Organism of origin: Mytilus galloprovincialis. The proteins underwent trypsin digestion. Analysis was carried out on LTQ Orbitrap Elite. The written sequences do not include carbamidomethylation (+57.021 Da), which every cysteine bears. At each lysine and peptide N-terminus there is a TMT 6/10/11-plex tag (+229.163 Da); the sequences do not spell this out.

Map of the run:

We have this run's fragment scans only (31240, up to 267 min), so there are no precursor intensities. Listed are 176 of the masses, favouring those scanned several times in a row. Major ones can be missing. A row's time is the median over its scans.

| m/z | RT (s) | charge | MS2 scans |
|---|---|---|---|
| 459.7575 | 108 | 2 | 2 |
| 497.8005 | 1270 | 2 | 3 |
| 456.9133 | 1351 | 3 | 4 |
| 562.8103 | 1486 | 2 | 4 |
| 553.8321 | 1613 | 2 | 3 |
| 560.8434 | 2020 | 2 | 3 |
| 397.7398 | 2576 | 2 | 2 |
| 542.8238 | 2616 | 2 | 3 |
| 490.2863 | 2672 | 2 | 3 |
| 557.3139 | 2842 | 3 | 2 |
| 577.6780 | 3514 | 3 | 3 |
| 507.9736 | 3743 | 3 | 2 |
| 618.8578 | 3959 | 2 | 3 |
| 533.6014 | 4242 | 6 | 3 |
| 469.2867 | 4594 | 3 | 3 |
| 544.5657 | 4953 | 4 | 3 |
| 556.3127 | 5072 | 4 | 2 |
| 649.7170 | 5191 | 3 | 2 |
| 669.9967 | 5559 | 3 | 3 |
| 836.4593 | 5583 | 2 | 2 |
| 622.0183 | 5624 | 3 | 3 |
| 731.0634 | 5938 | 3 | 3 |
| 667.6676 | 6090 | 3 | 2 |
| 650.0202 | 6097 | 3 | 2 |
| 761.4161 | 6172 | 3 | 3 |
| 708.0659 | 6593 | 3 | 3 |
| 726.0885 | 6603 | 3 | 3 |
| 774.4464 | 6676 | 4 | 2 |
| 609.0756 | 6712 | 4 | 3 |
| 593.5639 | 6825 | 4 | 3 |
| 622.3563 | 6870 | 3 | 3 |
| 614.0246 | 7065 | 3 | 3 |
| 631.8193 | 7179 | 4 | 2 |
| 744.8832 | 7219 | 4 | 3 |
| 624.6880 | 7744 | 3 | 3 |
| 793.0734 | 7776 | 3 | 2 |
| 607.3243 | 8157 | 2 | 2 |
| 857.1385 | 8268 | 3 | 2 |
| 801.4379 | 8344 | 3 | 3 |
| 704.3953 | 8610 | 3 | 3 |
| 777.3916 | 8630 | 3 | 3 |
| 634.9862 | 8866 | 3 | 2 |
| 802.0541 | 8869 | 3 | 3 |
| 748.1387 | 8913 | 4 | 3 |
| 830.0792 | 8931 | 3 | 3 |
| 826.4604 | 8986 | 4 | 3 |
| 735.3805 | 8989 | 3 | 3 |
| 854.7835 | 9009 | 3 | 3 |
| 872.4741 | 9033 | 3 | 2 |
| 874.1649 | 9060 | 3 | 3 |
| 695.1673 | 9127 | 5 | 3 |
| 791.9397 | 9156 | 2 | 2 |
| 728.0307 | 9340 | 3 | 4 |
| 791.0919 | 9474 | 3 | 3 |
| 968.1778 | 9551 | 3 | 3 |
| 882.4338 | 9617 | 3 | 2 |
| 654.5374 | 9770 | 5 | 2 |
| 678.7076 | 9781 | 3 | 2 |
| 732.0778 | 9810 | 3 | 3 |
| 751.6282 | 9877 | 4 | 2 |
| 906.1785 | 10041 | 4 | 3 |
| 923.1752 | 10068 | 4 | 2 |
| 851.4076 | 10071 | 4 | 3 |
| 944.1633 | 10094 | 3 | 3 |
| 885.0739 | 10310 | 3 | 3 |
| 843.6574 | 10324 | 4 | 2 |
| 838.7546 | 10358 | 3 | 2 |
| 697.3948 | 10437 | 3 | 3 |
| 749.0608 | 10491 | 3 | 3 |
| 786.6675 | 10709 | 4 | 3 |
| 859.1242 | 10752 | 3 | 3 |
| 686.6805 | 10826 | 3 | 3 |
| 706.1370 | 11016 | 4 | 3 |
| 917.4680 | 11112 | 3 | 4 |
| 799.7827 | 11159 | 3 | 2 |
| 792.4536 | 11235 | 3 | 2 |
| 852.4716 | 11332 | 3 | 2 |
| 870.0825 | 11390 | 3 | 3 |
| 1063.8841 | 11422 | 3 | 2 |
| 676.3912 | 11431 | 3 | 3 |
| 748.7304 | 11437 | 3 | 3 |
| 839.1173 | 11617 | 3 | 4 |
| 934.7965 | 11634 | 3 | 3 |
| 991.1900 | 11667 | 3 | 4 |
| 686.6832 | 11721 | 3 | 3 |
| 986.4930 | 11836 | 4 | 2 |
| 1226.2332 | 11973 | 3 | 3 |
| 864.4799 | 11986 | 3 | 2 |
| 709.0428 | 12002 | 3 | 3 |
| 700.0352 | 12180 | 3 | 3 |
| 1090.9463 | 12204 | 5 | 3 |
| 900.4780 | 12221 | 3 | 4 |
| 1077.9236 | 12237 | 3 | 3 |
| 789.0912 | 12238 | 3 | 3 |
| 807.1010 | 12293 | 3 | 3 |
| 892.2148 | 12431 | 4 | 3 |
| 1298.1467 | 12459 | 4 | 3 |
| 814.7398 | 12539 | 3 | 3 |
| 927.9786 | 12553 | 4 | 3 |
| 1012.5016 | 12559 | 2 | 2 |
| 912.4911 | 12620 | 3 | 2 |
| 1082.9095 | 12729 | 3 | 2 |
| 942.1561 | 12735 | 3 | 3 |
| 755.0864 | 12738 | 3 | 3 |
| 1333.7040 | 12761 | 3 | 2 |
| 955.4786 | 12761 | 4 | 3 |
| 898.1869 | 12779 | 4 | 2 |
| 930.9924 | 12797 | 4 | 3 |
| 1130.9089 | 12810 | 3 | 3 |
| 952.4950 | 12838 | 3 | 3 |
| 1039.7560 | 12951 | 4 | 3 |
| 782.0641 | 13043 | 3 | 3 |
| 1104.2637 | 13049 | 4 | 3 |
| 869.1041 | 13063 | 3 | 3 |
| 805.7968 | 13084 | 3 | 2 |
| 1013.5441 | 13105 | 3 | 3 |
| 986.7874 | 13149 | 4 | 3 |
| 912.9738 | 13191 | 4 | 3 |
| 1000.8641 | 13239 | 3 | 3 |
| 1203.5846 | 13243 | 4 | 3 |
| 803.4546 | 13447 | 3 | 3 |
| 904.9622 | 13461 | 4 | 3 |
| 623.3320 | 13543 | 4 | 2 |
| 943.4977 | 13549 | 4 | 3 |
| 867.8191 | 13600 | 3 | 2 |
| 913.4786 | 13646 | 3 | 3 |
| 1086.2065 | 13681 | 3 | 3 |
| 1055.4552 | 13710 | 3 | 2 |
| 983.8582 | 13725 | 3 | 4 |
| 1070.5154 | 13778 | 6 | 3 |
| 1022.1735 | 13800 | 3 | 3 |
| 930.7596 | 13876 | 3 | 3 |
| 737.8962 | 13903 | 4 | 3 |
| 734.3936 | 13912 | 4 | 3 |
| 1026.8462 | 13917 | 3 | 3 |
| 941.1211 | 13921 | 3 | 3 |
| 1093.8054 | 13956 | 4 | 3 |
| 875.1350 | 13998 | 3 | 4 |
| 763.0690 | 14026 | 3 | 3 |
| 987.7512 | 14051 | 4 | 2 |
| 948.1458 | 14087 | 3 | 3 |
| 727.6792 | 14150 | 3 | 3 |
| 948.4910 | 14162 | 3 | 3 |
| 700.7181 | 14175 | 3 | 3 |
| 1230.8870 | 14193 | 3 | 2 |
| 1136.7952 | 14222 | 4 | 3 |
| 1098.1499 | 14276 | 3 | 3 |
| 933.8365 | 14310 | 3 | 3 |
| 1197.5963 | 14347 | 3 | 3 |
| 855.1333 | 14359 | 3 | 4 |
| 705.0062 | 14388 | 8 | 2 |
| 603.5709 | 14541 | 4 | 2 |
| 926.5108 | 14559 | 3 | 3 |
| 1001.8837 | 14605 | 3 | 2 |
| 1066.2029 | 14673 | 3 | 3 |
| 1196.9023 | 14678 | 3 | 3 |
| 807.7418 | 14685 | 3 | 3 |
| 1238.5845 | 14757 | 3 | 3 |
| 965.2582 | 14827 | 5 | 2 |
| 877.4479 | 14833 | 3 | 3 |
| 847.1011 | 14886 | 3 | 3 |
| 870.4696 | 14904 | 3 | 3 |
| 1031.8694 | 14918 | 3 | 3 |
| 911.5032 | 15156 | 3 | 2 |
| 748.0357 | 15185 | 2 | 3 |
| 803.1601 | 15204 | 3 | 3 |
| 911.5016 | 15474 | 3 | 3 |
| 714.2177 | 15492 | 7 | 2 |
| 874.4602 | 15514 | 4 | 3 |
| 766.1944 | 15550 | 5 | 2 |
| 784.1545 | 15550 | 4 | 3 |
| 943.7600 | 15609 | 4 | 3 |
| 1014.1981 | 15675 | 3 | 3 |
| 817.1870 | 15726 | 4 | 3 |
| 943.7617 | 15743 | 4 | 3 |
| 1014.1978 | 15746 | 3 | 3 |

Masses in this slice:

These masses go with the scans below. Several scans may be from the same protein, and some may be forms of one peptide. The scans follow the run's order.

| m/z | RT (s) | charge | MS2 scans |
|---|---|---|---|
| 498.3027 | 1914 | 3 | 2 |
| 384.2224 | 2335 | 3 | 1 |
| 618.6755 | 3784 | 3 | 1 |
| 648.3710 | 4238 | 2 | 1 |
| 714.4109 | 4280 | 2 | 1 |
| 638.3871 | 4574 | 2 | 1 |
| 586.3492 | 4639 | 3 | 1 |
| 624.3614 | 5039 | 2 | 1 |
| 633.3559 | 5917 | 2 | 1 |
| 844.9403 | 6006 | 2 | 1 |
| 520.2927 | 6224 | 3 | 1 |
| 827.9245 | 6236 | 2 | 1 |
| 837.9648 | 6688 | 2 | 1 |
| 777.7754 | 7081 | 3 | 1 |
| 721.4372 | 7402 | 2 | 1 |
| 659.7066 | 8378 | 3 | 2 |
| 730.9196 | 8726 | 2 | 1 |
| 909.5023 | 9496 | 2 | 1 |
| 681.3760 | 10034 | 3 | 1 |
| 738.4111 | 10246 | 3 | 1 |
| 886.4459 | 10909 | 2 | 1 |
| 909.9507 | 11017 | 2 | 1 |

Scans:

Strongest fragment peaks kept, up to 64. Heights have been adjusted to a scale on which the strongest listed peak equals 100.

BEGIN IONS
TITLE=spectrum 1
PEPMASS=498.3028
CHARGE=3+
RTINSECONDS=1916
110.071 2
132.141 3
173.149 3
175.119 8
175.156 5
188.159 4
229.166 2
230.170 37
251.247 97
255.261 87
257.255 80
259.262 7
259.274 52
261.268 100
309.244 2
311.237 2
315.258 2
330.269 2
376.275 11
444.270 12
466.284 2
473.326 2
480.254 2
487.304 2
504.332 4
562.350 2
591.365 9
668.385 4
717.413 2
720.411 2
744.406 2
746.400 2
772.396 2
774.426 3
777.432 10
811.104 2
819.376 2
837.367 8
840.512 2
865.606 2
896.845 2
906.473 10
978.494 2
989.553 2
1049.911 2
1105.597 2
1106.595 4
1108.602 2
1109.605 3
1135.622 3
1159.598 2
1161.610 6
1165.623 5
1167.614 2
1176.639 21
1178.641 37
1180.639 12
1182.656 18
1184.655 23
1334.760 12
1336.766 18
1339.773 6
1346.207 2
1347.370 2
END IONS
Match: KEGESQK
Posterior probability: 90%
Peak identities: intact tag 230.170; y1 376.275; y2-NH3 487.304; y2 504.332; y3 591.365; y4 720.411; y5 777.432; y6 906.473; b5 989.553

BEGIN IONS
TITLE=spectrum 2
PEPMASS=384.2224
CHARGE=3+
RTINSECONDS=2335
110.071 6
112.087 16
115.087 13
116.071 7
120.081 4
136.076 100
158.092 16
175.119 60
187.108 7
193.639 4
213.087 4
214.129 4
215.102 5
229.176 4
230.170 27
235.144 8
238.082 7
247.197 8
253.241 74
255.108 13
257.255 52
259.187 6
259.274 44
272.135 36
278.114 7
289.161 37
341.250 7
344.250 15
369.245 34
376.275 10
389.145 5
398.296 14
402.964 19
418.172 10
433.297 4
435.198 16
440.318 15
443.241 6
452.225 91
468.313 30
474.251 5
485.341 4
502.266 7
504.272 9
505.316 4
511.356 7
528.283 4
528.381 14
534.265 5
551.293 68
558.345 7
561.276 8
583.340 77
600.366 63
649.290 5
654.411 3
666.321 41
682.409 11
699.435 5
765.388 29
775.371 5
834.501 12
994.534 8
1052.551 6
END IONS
Match: RVDVYNR
Posterior probability: 99%
Peak identities: imm(R-NH3) 112.087; imm(Y) 136.076; y1-NH3 158.092; y1 175.119; internal VD-CO 187.108; b1 2+ 193.639; internal VD 215.102; intact tag 230.170; y2-NH3 272.135; internal YN 278.114; y2 289.161; y3-NH3 435.198; y3 452.225; b2-NH3 468.313; b2 485.341; y4-NH3 534.265; y4 551.293; b3-NH3 583.340; b3 600.366; y5-NH3 649.290; y5 666.321; b4-NH3 682.409; b4 699.435; y6 765.388

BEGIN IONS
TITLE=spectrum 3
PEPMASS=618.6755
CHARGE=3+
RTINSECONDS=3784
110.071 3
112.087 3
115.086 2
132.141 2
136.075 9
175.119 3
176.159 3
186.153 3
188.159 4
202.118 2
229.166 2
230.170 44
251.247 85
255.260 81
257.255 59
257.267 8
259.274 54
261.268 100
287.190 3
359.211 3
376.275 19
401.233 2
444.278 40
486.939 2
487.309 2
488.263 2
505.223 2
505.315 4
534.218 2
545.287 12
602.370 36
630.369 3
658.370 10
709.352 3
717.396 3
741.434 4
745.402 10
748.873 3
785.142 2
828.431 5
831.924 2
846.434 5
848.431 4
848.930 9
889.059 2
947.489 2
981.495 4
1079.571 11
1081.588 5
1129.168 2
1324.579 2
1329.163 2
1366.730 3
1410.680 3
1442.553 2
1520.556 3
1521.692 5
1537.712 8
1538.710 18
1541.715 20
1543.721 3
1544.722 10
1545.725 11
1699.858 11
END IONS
Match: GNSGLSTYSRPEK
Posterior probability: 99%
Peak identities: imm(R-NH3) 112.087; imm(Y) 136.075; intact tag 230.170; b1 287.190; y1 376.275; b2 401.233; y2-H2O 487.309; b3 488.263; y2 505.315; b4 545.287; y3 602.370; b5 658.370; b6 745.402; b7-H2O 828.431

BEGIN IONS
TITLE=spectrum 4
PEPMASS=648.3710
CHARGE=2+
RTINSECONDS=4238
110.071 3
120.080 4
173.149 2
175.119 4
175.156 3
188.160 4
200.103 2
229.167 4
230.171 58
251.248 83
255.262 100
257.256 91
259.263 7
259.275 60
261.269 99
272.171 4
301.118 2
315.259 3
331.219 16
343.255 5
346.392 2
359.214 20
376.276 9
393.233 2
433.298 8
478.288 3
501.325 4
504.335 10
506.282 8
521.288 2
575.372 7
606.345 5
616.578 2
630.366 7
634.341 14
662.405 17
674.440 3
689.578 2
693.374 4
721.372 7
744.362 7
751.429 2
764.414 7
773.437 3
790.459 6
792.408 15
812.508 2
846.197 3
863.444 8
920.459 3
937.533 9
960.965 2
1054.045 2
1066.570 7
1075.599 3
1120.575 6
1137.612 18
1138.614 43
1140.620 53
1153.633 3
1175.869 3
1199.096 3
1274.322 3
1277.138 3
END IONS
Match: EFQSAAGK
Posterior probability: 99%
Peak identities: imm(F) 120.080; intact tag 230.171; a1 331.219; b1 359.214; y1 376.276; y2 433.298; a2 478.288; y3 504.335; b2 506.282; y4 575.372; a3 606.345; b3 634.341; y5 662.405; a4 693.374; b4 721.372; a5 764.414; y6-NH3 773.437; y6 790.459; b5 792.408; b6 863.444; y7 937.533

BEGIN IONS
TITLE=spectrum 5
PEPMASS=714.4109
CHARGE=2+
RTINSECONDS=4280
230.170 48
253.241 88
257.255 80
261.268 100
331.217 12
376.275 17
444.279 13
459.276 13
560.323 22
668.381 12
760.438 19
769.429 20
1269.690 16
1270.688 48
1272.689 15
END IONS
Match: TQTVTYEK
Posterior probability: 99%
Peak identities: intact tag 230.170; b1 331.217; y1 376.275; b2 459.276; b3 560.323; y3 668.381; b5 760.438; y4 769.429

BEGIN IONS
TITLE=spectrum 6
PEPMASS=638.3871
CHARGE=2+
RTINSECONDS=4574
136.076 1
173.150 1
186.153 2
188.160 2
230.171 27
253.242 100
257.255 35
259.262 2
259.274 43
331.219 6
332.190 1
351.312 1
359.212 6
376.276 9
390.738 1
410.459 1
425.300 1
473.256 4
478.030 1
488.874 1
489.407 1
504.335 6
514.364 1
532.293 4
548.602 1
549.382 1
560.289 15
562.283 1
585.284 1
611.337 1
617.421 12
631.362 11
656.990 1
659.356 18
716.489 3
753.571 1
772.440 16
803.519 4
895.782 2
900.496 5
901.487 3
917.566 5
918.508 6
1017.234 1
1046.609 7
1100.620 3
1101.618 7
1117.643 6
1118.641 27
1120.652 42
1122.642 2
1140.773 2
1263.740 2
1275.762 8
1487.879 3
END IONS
Match: ENSVLQK
Posterior probability: 99%
Peak identities: intact tag 230.171; a1 331.219; b1 359.212; y1 376.276; b2 473.256; y2 504.335; a3 532.293; b3 560.289; y3 617.421; a4 631.362; b4 659.356; y4 716.489; b5 772.440; y5 803.519; b6 900.496; y6 917.566; p 1275.762

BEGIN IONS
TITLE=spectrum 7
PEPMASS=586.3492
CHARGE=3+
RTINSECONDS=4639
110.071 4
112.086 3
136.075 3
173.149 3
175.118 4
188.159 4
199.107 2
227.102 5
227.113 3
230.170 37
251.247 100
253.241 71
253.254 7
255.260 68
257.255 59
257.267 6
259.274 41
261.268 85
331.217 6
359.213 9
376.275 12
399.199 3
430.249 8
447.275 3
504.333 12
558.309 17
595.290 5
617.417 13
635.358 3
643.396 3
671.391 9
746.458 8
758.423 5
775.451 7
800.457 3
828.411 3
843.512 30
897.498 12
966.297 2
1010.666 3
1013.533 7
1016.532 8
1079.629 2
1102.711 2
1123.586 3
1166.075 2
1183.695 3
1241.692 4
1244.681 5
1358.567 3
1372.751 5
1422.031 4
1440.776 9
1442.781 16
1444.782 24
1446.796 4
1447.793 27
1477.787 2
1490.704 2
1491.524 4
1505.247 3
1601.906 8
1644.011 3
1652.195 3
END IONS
Match: EAQLSRPEIQK
Posterior probability: 99%
Peak identities: imm(R-NH3) 112.086; intact tag 230.170; a1 331.217; b1 359.213; y1 376.275; b2 430.249; y2 504.333; b3 558.309; y3 617.417; a4 643.396; b4 671.391; y4 746.458; b5 758.423; y5 843.512; b6-NH3 897.498; b8-NH3 1123.586

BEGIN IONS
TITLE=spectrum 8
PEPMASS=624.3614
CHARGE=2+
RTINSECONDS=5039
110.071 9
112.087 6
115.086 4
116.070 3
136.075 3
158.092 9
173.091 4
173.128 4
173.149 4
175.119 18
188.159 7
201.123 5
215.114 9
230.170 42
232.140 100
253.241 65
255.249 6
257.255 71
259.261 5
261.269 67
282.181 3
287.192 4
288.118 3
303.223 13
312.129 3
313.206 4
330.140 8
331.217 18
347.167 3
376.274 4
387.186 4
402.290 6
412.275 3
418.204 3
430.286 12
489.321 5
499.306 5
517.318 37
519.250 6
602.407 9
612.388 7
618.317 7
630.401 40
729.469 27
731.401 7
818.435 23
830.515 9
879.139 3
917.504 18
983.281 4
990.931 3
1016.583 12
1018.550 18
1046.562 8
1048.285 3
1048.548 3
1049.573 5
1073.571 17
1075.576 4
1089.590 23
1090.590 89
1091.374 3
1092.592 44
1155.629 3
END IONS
Match: TVSIVTADGR
Posterior probability: 99%
Peak identities: imm(R-NH3) 112.087; y1-NH3 158.092; internal TA 173.091; internal SI-CO 173.128; y1 175.119; internal SI 201.123; y2-NH3 215.114; intact tag 230.170; y2 232.140; internal TAD 288.118; a1 303.223; y3-NH3 330.140; b1 331.217; y3 347.167; internal VTAD 387.186; a2 402.290; b2-H2O 412.275; y4 418.204; b2 430.286; a3 489.321; b3-H2O 499.306; b3 517.318; y5 519.250; a4 602.407; b4-H2O 612.388; y6 618.317; b4 630.401; b5 729.469; y7 731.401; y8 818.435; b6 830.515; y9 917.504; b8 1016.583

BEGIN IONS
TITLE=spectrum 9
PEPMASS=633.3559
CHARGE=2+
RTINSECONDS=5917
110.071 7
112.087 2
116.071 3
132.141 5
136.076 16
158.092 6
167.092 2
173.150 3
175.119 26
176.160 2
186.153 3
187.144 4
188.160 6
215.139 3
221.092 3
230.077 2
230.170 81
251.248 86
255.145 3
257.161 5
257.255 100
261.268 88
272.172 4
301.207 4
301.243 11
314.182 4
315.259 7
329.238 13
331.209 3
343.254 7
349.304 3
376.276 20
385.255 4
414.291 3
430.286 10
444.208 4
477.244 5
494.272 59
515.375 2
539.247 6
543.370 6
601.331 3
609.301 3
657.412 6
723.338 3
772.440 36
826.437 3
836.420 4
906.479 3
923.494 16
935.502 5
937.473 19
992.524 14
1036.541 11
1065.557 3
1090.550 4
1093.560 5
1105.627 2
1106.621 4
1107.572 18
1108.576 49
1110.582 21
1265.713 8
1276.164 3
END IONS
Match: VTINDYGVR
Posterior probability: 99%
Peak identities: imm(R-NH3) 112.087; imm(Y) 136.076; y1-NH3 158.092; y1 175.119; intact tag 230.170; y2-NH3 257.161; a1 301.243; y3-NH3 314.182; b1 329.238; y3 331.209; b2 430.286; internal TIND 444.208; y4-NH3 477.244; y4 494.272; a3 515.375; b3 543.370; y5 609.301; b4 657.412; y6 723.338; b5 772.440; y7 836.420; b6 935.502; y8 937.473; b7 992.524

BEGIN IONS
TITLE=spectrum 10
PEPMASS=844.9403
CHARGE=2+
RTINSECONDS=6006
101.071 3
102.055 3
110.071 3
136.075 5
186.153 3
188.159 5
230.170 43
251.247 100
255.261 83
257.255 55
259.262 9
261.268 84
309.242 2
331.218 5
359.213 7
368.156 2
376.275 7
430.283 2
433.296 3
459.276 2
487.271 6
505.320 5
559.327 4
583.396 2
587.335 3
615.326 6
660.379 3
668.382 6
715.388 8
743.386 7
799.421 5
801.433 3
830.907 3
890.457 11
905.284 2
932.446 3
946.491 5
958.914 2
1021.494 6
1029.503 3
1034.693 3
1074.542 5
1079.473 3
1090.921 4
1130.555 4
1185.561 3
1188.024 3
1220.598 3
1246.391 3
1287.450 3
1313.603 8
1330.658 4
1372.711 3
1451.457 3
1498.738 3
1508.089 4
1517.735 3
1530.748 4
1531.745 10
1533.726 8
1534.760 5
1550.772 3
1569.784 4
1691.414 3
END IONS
Match: EQQQFMYEK
Posterior probability: 99%
Peak identities: imm(Q) 101.071; imm(E) 102.055; imm(Y) 136.075; intact tag 230.170; a1 331.218; b1 359.213; y1 376.275; a2 459.276; b2 487.271; y2 505.320; a3 587.335; b3 615.326; y3 668.382; a4 715.388; b4 743.386; y4 799.421; b5 890.457; y5 946.491; b6 1021.494; y6 1074.542; b8 1313.603; y8 1330.658

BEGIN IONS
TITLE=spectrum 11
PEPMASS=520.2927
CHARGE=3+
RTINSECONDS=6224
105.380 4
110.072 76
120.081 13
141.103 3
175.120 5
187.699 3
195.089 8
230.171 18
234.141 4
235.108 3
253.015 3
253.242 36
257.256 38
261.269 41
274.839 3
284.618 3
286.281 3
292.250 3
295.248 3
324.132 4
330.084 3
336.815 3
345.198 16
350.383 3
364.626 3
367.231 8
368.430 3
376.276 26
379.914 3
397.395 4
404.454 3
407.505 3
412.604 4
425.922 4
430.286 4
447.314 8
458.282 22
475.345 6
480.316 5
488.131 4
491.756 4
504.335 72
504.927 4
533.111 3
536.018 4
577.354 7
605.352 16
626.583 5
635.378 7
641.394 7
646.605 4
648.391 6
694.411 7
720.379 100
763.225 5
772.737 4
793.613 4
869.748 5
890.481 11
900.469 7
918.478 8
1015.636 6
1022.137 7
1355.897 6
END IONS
Match: DLFDPTHGAK
Posterior probability: 99%
Peak identities: imm(H) 110.072; imm(F) 120.081; internal HG 195.089; intact tag 230.171; b1 345.198; y1 376.276; a2 430.286; y2 447.314; b2 458.282; y3 504.335; a3 577.354; b3 605.352; y4 641.394; b4 720.379; a6 890.481; b6-H2O 900.469; b6 918.478

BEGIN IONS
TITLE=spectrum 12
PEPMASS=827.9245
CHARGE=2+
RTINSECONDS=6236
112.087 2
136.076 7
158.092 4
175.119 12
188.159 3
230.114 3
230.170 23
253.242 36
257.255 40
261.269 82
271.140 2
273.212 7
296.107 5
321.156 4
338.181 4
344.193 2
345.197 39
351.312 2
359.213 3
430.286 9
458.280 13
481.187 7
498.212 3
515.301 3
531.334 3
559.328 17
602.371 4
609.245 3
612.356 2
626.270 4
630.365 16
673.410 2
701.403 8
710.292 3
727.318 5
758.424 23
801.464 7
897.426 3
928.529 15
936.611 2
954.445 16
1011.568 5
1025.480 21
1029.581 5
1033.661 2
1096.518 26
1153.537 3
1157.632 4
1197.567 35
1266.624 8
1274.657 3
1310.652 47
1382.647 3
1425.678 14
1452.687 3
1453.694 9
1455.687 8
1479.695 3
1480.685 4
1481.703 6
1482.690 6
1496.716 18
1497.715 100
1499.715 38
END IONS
Match: DLTAAGAVTQCYR
Posterior probability: 99%
Peak identities: imm(R-NH3) 112.087; imm(Y) 136.076; y1-NH3 158.092; y1 175.119; internal TQ 230.114; intact tag 230.170; internal AAGA 271.140; y2-NH3 321.156; y2 338.181; b1 345.197; a2 430.286; b2 458.280; y3-NH3 481.187; y3 498.212; a3 531.334; b3 559.328; a4 602.371; y4-NH3 609.245; b4-H2O 612.356; y4 626.270; b4 630.365; a5 673.410; b5 701.403; y5-NH3 710.292; y5 727.318; b6 758.424; y7 897.426; b8 928.529; y8 954.445; b9-H2O 1011.568; y9 1025.480; b9 1029.581; y10 1096.518; b10 1157.632; y11 1197.567; y12 1310.652

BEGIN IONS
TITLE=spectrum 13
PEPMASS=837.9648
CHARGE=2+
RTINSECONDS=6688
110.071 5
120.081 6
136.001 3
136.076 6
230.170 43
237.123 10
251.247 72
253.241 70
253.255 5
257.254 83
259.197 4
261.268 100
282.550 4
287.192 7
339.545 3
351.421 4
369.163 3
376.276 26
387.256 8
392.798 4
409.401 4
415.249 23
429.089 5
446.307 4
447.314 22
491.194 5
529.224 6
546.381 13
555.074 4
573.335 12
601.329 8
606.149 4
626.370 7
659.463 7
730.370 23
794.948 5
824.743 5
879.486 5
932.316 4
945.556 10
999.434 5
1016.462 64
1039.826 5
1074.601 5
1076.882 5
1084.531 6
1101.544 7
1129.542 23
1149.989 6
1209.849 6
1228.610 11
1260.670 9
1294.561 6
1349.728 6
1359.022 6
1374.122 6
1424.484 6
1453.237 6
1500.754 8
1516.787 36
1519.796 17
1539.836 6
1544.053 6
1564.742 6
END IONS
Match: GQWEGNDIVAK
Posterior probability: 99%
Peak identities: intact tag 230.170; a1 259.197; b1 287.192; y1 376.276; a2 387.256; b2 415.249; y2 447.314; y3 546.381; a3 573.335; b3 601.329; y4 659.463; b4 730.370; y7 945.556; b7-NH3 999.434; b7 1016.462; y8 1074.601; a8 1101.544; b8 1129.542; b9 1228.610; y9 1260.670

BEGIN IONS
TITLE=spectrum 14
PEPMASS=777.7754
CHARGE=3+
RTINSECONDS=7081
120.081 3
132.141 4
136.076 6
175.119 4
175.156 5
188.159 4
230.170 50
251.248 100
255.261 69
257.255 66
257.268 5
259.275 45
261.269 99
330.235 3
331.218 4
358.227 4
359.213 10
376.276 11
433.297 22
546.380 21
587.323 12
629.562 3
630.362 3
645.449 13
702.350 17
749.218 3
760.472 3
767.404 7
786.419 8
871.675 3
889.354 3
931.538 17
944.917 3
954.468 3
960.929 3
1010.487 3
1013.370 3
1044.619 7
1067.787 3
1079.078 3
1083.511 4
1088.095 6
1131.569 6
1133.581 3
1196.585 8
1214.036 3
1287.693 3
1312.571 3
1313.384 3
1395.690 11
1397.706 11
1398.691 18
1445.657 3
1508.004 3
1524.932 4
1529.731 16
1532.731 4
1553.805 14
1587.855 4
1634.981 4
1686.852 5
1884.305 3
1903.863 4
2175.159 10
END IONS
Match: ELDDKNNIGNDVIGK
Posterior probability: 99%
Peak identities: intact tag 230.170; a1 331.218; b1 359.213; y1 376.276; y2 433.297; y3 546.380; b3 587.323; y4 645.449; b4 702.350; y5 760.472; b10 2+ 786.419; y7 931.538; y8 1044.619; b7 1287.693; b11 1686.852

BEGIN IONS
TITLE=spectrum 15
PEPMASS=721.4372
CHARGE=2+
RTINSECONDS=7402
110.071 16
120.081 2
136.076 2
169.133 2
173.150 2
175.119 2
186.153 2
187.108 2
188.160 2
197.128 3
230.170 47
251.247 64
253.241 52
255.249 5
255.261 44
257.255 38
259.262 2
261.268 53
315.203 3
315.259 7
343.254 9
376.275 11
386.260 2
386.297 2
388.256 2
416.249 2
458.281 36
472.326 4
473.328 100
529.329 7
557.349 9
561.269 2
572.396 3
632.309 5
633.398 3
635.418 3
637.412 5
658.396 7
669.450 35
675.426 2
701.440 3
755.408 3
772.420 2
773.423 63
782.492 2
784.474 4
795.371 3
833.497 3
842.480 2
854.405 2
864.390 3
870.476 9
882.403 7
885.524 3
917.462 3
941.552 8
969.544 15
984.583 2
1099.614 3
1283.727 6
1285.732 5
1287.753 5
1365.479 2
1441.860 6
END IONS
Match: LDVTDPVPK
Posterior probability: 99%
Peak identities: internal PV-CO 169.133; internal PV 197.128; intact tag 230.170; a1 315.259; b1 343.254; y1 376.275; b2 458.281; y2 473.328; b3 557.349; y3 572.396; b4 658.396; y4 669.450; b5-H2O 755.408; b5 773.423; y5 784.474; a6 842.480; b6 870.476; y6 885.524; a7 941.552; b7 969.544; y7 984.583; y8 1099.614; p 1441.860

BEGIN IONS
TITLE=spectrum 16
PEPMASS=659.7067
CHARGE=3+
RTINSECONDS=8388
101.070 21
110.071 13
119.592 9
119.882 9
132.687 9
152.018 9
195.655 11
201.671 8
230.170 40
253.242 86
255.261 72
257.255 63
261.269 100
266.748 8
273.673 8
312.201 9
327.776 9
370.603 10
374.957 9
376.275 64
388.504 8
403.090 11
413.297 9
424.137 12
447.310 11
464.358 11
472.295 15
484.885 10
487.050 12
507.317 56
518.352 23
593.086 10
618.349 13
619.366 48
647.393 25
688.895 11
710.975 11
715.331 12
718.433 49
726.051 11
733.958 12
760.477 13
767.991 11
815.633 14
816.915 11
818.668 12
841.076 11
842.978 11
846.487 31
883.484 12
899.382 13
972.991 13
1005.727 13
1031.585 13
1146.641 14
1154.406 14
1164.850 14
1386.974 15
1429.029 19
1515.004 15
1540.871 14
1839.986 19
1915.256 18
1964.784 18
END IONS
Match: ELFVQENQLEAAK
Posterior probability: 99%
Peak identities: imm(Q) 101.070; intact tag 230.170; y1 376.275; y2 447.310; b2 472.295; y3 518.352; b3 619.366; y4 647.393; b4 718.433; y5 760.477; b5 846.487

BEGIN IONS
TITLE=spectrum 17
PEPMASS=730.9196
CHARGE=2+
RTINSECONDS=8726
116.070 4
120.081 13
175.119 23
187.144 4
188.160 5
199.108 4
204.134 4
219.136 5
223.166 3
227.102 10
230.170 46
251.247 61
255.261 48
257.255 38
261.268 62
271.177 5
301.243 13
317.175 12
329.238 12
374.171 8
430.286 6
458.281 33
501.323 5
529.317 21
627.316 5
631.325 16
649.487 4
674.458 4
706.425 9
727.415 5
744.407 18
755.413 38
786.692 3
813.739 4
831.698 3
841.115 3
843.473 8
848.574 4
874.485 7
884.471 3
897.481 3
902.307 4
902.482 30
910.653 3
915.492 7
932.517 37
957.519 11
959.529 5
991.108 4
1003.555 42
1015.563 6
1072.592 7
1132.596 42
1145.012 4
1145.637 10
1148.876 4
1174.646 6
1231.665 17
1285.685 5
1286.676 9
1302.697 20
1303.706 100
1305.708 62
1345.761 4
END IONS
Match: VEAPEFLGTIR
Posterior probability: 99%
Peak identities: imm(F) 120.081; y1 175.119; intact tag 230.170; y2-NH3 271.177; a1 301.243; b1 329.238; internal PEF 374.171; a2 430.286; b2 458.281; a3 501.323; b3 529.317; y6 706.425; a5 727.415; b5 755.413; a6 874.485; b6-H2O 884.471; b6 902.482; y8-NH3 915.492; y8 932.517; y9 1003.555; b7 1015.563; b8 1072.592; y10 1132.596

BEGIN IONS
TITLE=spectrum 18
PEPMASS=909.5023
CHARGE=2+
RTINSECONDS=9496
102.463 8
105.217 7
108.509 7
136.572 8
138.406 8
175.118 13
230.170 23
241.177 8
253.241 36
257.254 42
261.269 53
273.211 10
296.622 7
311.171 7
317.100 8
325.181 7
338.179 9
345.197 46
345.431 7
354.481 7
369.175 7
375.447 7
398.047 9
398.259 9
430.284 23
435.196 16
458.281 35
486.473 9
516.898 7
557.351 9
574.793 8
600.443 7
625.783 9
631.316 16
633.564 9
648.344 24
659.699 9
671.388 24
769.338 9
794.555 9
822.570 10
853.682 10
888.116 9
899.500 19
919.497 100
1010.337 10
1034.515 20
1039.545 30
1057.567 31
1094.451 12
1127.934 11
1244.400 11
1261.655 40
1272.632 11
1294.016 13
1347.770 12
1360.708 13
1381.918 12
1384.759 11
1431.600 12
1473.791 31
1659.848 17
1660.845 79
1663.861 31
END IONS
Match: DLVNLDGTIPVNYR
Posterior probability: 99%
Peak identities: y1 175.118; intact tag 230.170; internal PVN 311.171; y2 338.179; b1 345.197; a2 430.284; y3-NH3 435.196; b2 458.281; b3 557.351; y5-NH3 631.316; y5 648.344; b4 671.388; b6 899.500; y8 919.497; y9 1034.515; b8-H2O 1039.545; b8 1057.567; y11 1261.655; y12 1360.708; y13 1473.791

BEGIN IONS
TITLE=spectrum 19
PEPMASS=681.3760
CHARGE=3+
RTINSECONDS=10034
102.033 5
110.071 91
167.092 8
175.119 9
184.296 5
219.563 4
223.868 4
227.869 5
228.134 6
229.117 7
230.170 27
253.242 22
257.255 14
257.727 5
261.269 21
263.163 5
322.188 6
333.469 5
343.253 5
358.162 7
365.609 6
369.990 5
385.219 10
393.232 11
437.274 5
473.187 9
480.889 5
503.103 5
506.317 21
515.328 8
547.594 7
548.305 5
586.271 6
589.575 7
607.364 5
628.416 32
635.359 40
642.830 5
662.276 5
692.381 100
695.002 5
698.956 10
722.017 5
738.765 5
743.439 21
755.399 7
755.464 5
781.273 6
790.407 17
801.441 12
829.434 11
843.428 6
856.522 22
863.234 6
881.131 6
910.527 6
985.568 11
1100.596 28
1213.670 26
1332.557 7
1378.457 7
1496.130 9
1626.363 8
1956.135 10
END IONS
Match: YLEGHLDEIDIINLR
Posterior probability: 99%
Peak identities: imm(H) 110.071; y1 175.119; internal IN 228.134; internal LD 229.117; intact tag 230.170; internal LDE 358.162; y3-NH3 385.219; b1 393.232; internal DEID 473.187; b2 506.317; y4 515.328; a3 607.364; y5 628.416; b3 635.359; b4 692.381; y6 743.439; b11-H2O 2+ 755.399; a5 801.441; b5 829.434; y7 856.522; y8 985.568; y9 1100.596; y10 1213.670

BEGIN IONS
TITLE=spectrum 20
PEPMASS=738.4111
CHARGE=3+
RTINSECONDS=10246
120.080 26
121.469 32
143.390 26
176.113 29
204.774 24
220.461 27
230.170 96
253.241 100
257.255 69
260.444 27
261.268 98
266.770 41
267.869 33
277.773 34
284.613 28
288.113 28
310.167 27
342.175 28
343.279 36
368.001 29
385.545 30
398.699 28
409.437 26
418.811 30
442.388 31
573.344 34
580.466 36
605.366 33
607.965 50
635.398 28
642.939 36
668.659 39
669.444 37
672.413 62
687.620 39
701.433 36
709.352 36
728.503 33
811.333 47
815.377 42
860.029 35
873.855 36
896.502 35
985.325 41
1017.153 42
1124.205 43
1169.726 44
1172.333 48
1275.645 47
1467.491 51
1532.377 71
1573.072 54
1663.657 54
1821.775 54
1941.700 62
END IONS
Match: no confident match

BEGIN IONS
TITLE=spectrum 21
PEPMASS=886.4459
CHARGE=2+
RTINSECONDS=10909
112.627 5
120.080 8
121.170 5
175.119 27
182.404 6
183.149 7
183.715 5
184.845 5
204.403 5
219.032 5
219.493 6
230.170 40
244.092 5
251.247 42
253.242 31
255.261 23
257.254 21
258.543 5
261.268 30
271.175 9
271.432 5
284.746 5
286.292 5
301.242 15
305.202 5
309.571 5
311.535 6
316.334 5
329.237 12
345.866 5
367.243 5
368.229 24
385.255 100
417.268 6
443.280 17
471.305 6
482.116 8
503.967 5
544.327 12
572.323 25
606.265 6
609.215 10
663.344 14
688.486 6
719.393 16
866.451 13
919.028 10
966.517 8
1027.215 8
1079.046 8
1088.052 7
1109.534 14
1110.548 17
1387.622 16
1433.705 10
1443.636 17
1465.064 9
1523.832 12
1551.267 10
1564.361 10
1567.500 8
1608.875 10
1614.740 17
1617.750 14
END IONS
Match: VNEFFQDYDPLR
Posterior probability: 99%
Peak identities: imm(F) 120.080; y1 175.119; intact tag 230.170; internal NE 244.092; y2-NH3 271.175; a1 301.242; b1 329.237; y3-H2O 367.243; y3-NH3 368.229; y3 385.255; b2 443.280; a3 544.327; b3 572.323; y5 663.344; b4 719.393; b5 866.451; b7 1109.534; b9 1387.622; y11 1443.636

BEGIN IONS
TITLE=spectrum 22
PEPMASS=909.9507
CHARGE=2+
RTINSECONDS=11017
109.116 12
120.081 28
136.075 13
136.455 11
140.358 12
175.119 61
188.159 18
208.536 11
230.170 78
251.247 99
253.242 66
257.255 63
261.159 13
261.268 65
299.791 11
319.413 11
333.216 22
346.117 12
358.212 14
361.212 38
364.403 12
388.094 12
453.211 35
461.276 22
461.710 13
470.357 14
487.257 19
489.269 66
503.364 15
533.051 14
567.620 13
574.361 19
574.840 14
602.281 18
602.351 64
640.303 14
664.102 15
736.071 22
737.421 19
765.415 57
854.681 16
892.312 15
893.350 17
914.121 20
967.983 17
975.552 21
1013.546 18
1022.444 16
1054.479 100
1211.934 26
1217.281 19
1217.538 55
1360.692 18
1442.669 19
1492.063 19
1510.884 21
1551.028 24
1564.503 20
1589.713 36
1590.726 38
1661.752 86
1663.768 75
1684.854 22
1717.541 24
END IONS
Match: MQLYPLFEDYDR
Posterior probability: 99%
Peak identities: imm(F) 120.081; imm(Y) 136.075; y1 175.119; intact tag 230.170; a1 333.216; internal PLF 358.212; b1 361.212; y3 453.211; a2 461.276; internal PLFE 487.257; b2 489.269; a3 574.361; internal PLFED 602.281; b3 602.351; a4 737.421; b4 765.415; b6 975.552; y8 1054.479; y9 1217.538

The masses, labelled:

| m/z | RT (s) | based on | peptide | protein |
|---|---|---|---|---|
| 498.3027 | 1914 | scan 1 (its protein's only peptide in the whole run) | KEGESQK | valine--tRNA ligase (A0A8B6H0F3) (rests on one peptide) |
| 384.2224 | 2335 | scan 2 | RVDVYNR | Fucolectin tachylectin-4 pentraxin-1 domain-containing protein (A0A8B6E4M4) |
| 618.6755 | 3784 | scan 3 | GNSGLSTYSRPEK | Kinesin-like protein (A0A8B6EJE5) |
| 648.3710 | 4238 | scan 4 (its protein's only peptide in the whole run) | EFQSAAGK | Sterol carrier protein 2 (A0A8B6FV39) (rests on one peptide) |
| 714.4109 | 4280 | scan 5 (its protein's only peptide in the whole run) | TQTVTYEK | Erythrocyte membrane protein band 4.1 (A0A8B6FR37) (rests on one peptide) |
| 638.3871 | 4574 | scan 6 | ENSVLQK | Fucolectin tachylectin-4 pentraxin-1 domain-containing protein (A0A8B6E4M4) |
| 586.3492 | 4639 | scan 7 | EAQLSRPEIQK | Uncharacterized protein (A0A8B6EE40) |
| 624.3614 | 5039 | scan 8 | TVSIVTADGR | LSM8 |
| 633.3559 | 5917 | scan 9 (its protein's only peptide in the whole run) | VTINDYGVR | Citrate transport protein (A0A8B6GQ82) (rests on one peptide) |
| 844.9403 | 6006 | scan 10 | EQQQFMYEK | Uncharacterized protein (A0A8B6EE40) |
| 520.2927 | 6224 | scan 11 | DLFDPTHGAK | 3'-phosphoadenosine 5'-phosphosulfate synthase (A0A8B6E9E5) |
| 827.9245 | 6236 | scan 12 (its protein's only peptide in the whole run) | DLTAAGAVTQCYR | 60S ribosomal protein L18a (A0A8B6F3Z0) (rests on one peptide) |
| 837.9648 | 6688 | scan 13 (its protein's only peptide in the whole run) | GQWEGNDIVAK | Integrin-linked kinase (A0A8B6DHU9) (rests on one peptide) |
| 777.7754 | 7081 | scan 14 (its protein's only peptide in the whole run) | ELDDKNNIGNDVIGK | IQ motif and ankyrin repeat domain-containing protein (A0A8B6H5N0) (rests on one peptide) |
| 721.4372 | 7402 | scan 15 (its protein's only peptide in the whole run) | LDVTDPVPK | Cilia- and flagella-associated protein 91 (A0A8B6EW69) (rests on one peptide) |
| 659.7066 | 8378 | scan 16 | ELFVQENQLEAAK | 3'-phosphoadenosine 5'-phosphosulfate synthase (A0A8B6E9E5) |
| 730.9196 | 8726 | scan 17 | VEAPEFLGTIR | Uncharacterized protein (A0A8B6EE40) |
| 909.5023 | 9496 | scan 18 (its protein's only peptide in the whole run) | DLVNLDGTIPVNYR | ESCRT-I complex subunit TSG101 (A0A8B6C846) (rests on one peptide) |
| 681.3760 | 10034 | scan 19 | YLEGHLDEIDIINLR | Kinesin-like protein (A0A8B6EJE5) |
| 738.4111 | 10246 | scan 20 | unknown | - |
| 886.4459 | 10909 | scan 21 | VNEFFQDYDPLR | Uncharacterized protein (A0A8B6EE40) |
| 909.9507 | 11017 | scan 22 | MQLYPLFEDYDR | Uncharacterized protein (A0A8B6EE40) |

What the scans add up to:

- Scans 2 and 6: 2 peptides of Fucolectin tachylectin-4 pentraxin-1 domain-containing protein (MGAL_10B059956, A0A8B6E4M4). These scans cover residues 57-63 and 143-149 of its 171 residues.
- Scans 3 and 19: 2 peptides of Kinesin-like protein (MGAL_10B032452, A0A8B6EJE5). These scans cover residues 5-17 and 434-448 of its 849 residues.
- Scans 7, 10, 17, 21 and 22: 5 peptides of Uncharacterized protein (MGAL_10B048345, A0A8B6EE40). These scans cover residues 298-308, 482-492, 688-699, 879-887 and 1044-1055 of its 1121 residues.
- Scans 11 and 16: 2 peptides of 3'-phosphoadenosine 5'-phosphosulfate synthase (MGAL_10B045883, A0A8B6E9E5). These scans cover residues 225-237 and 523-532 of its 612 residues.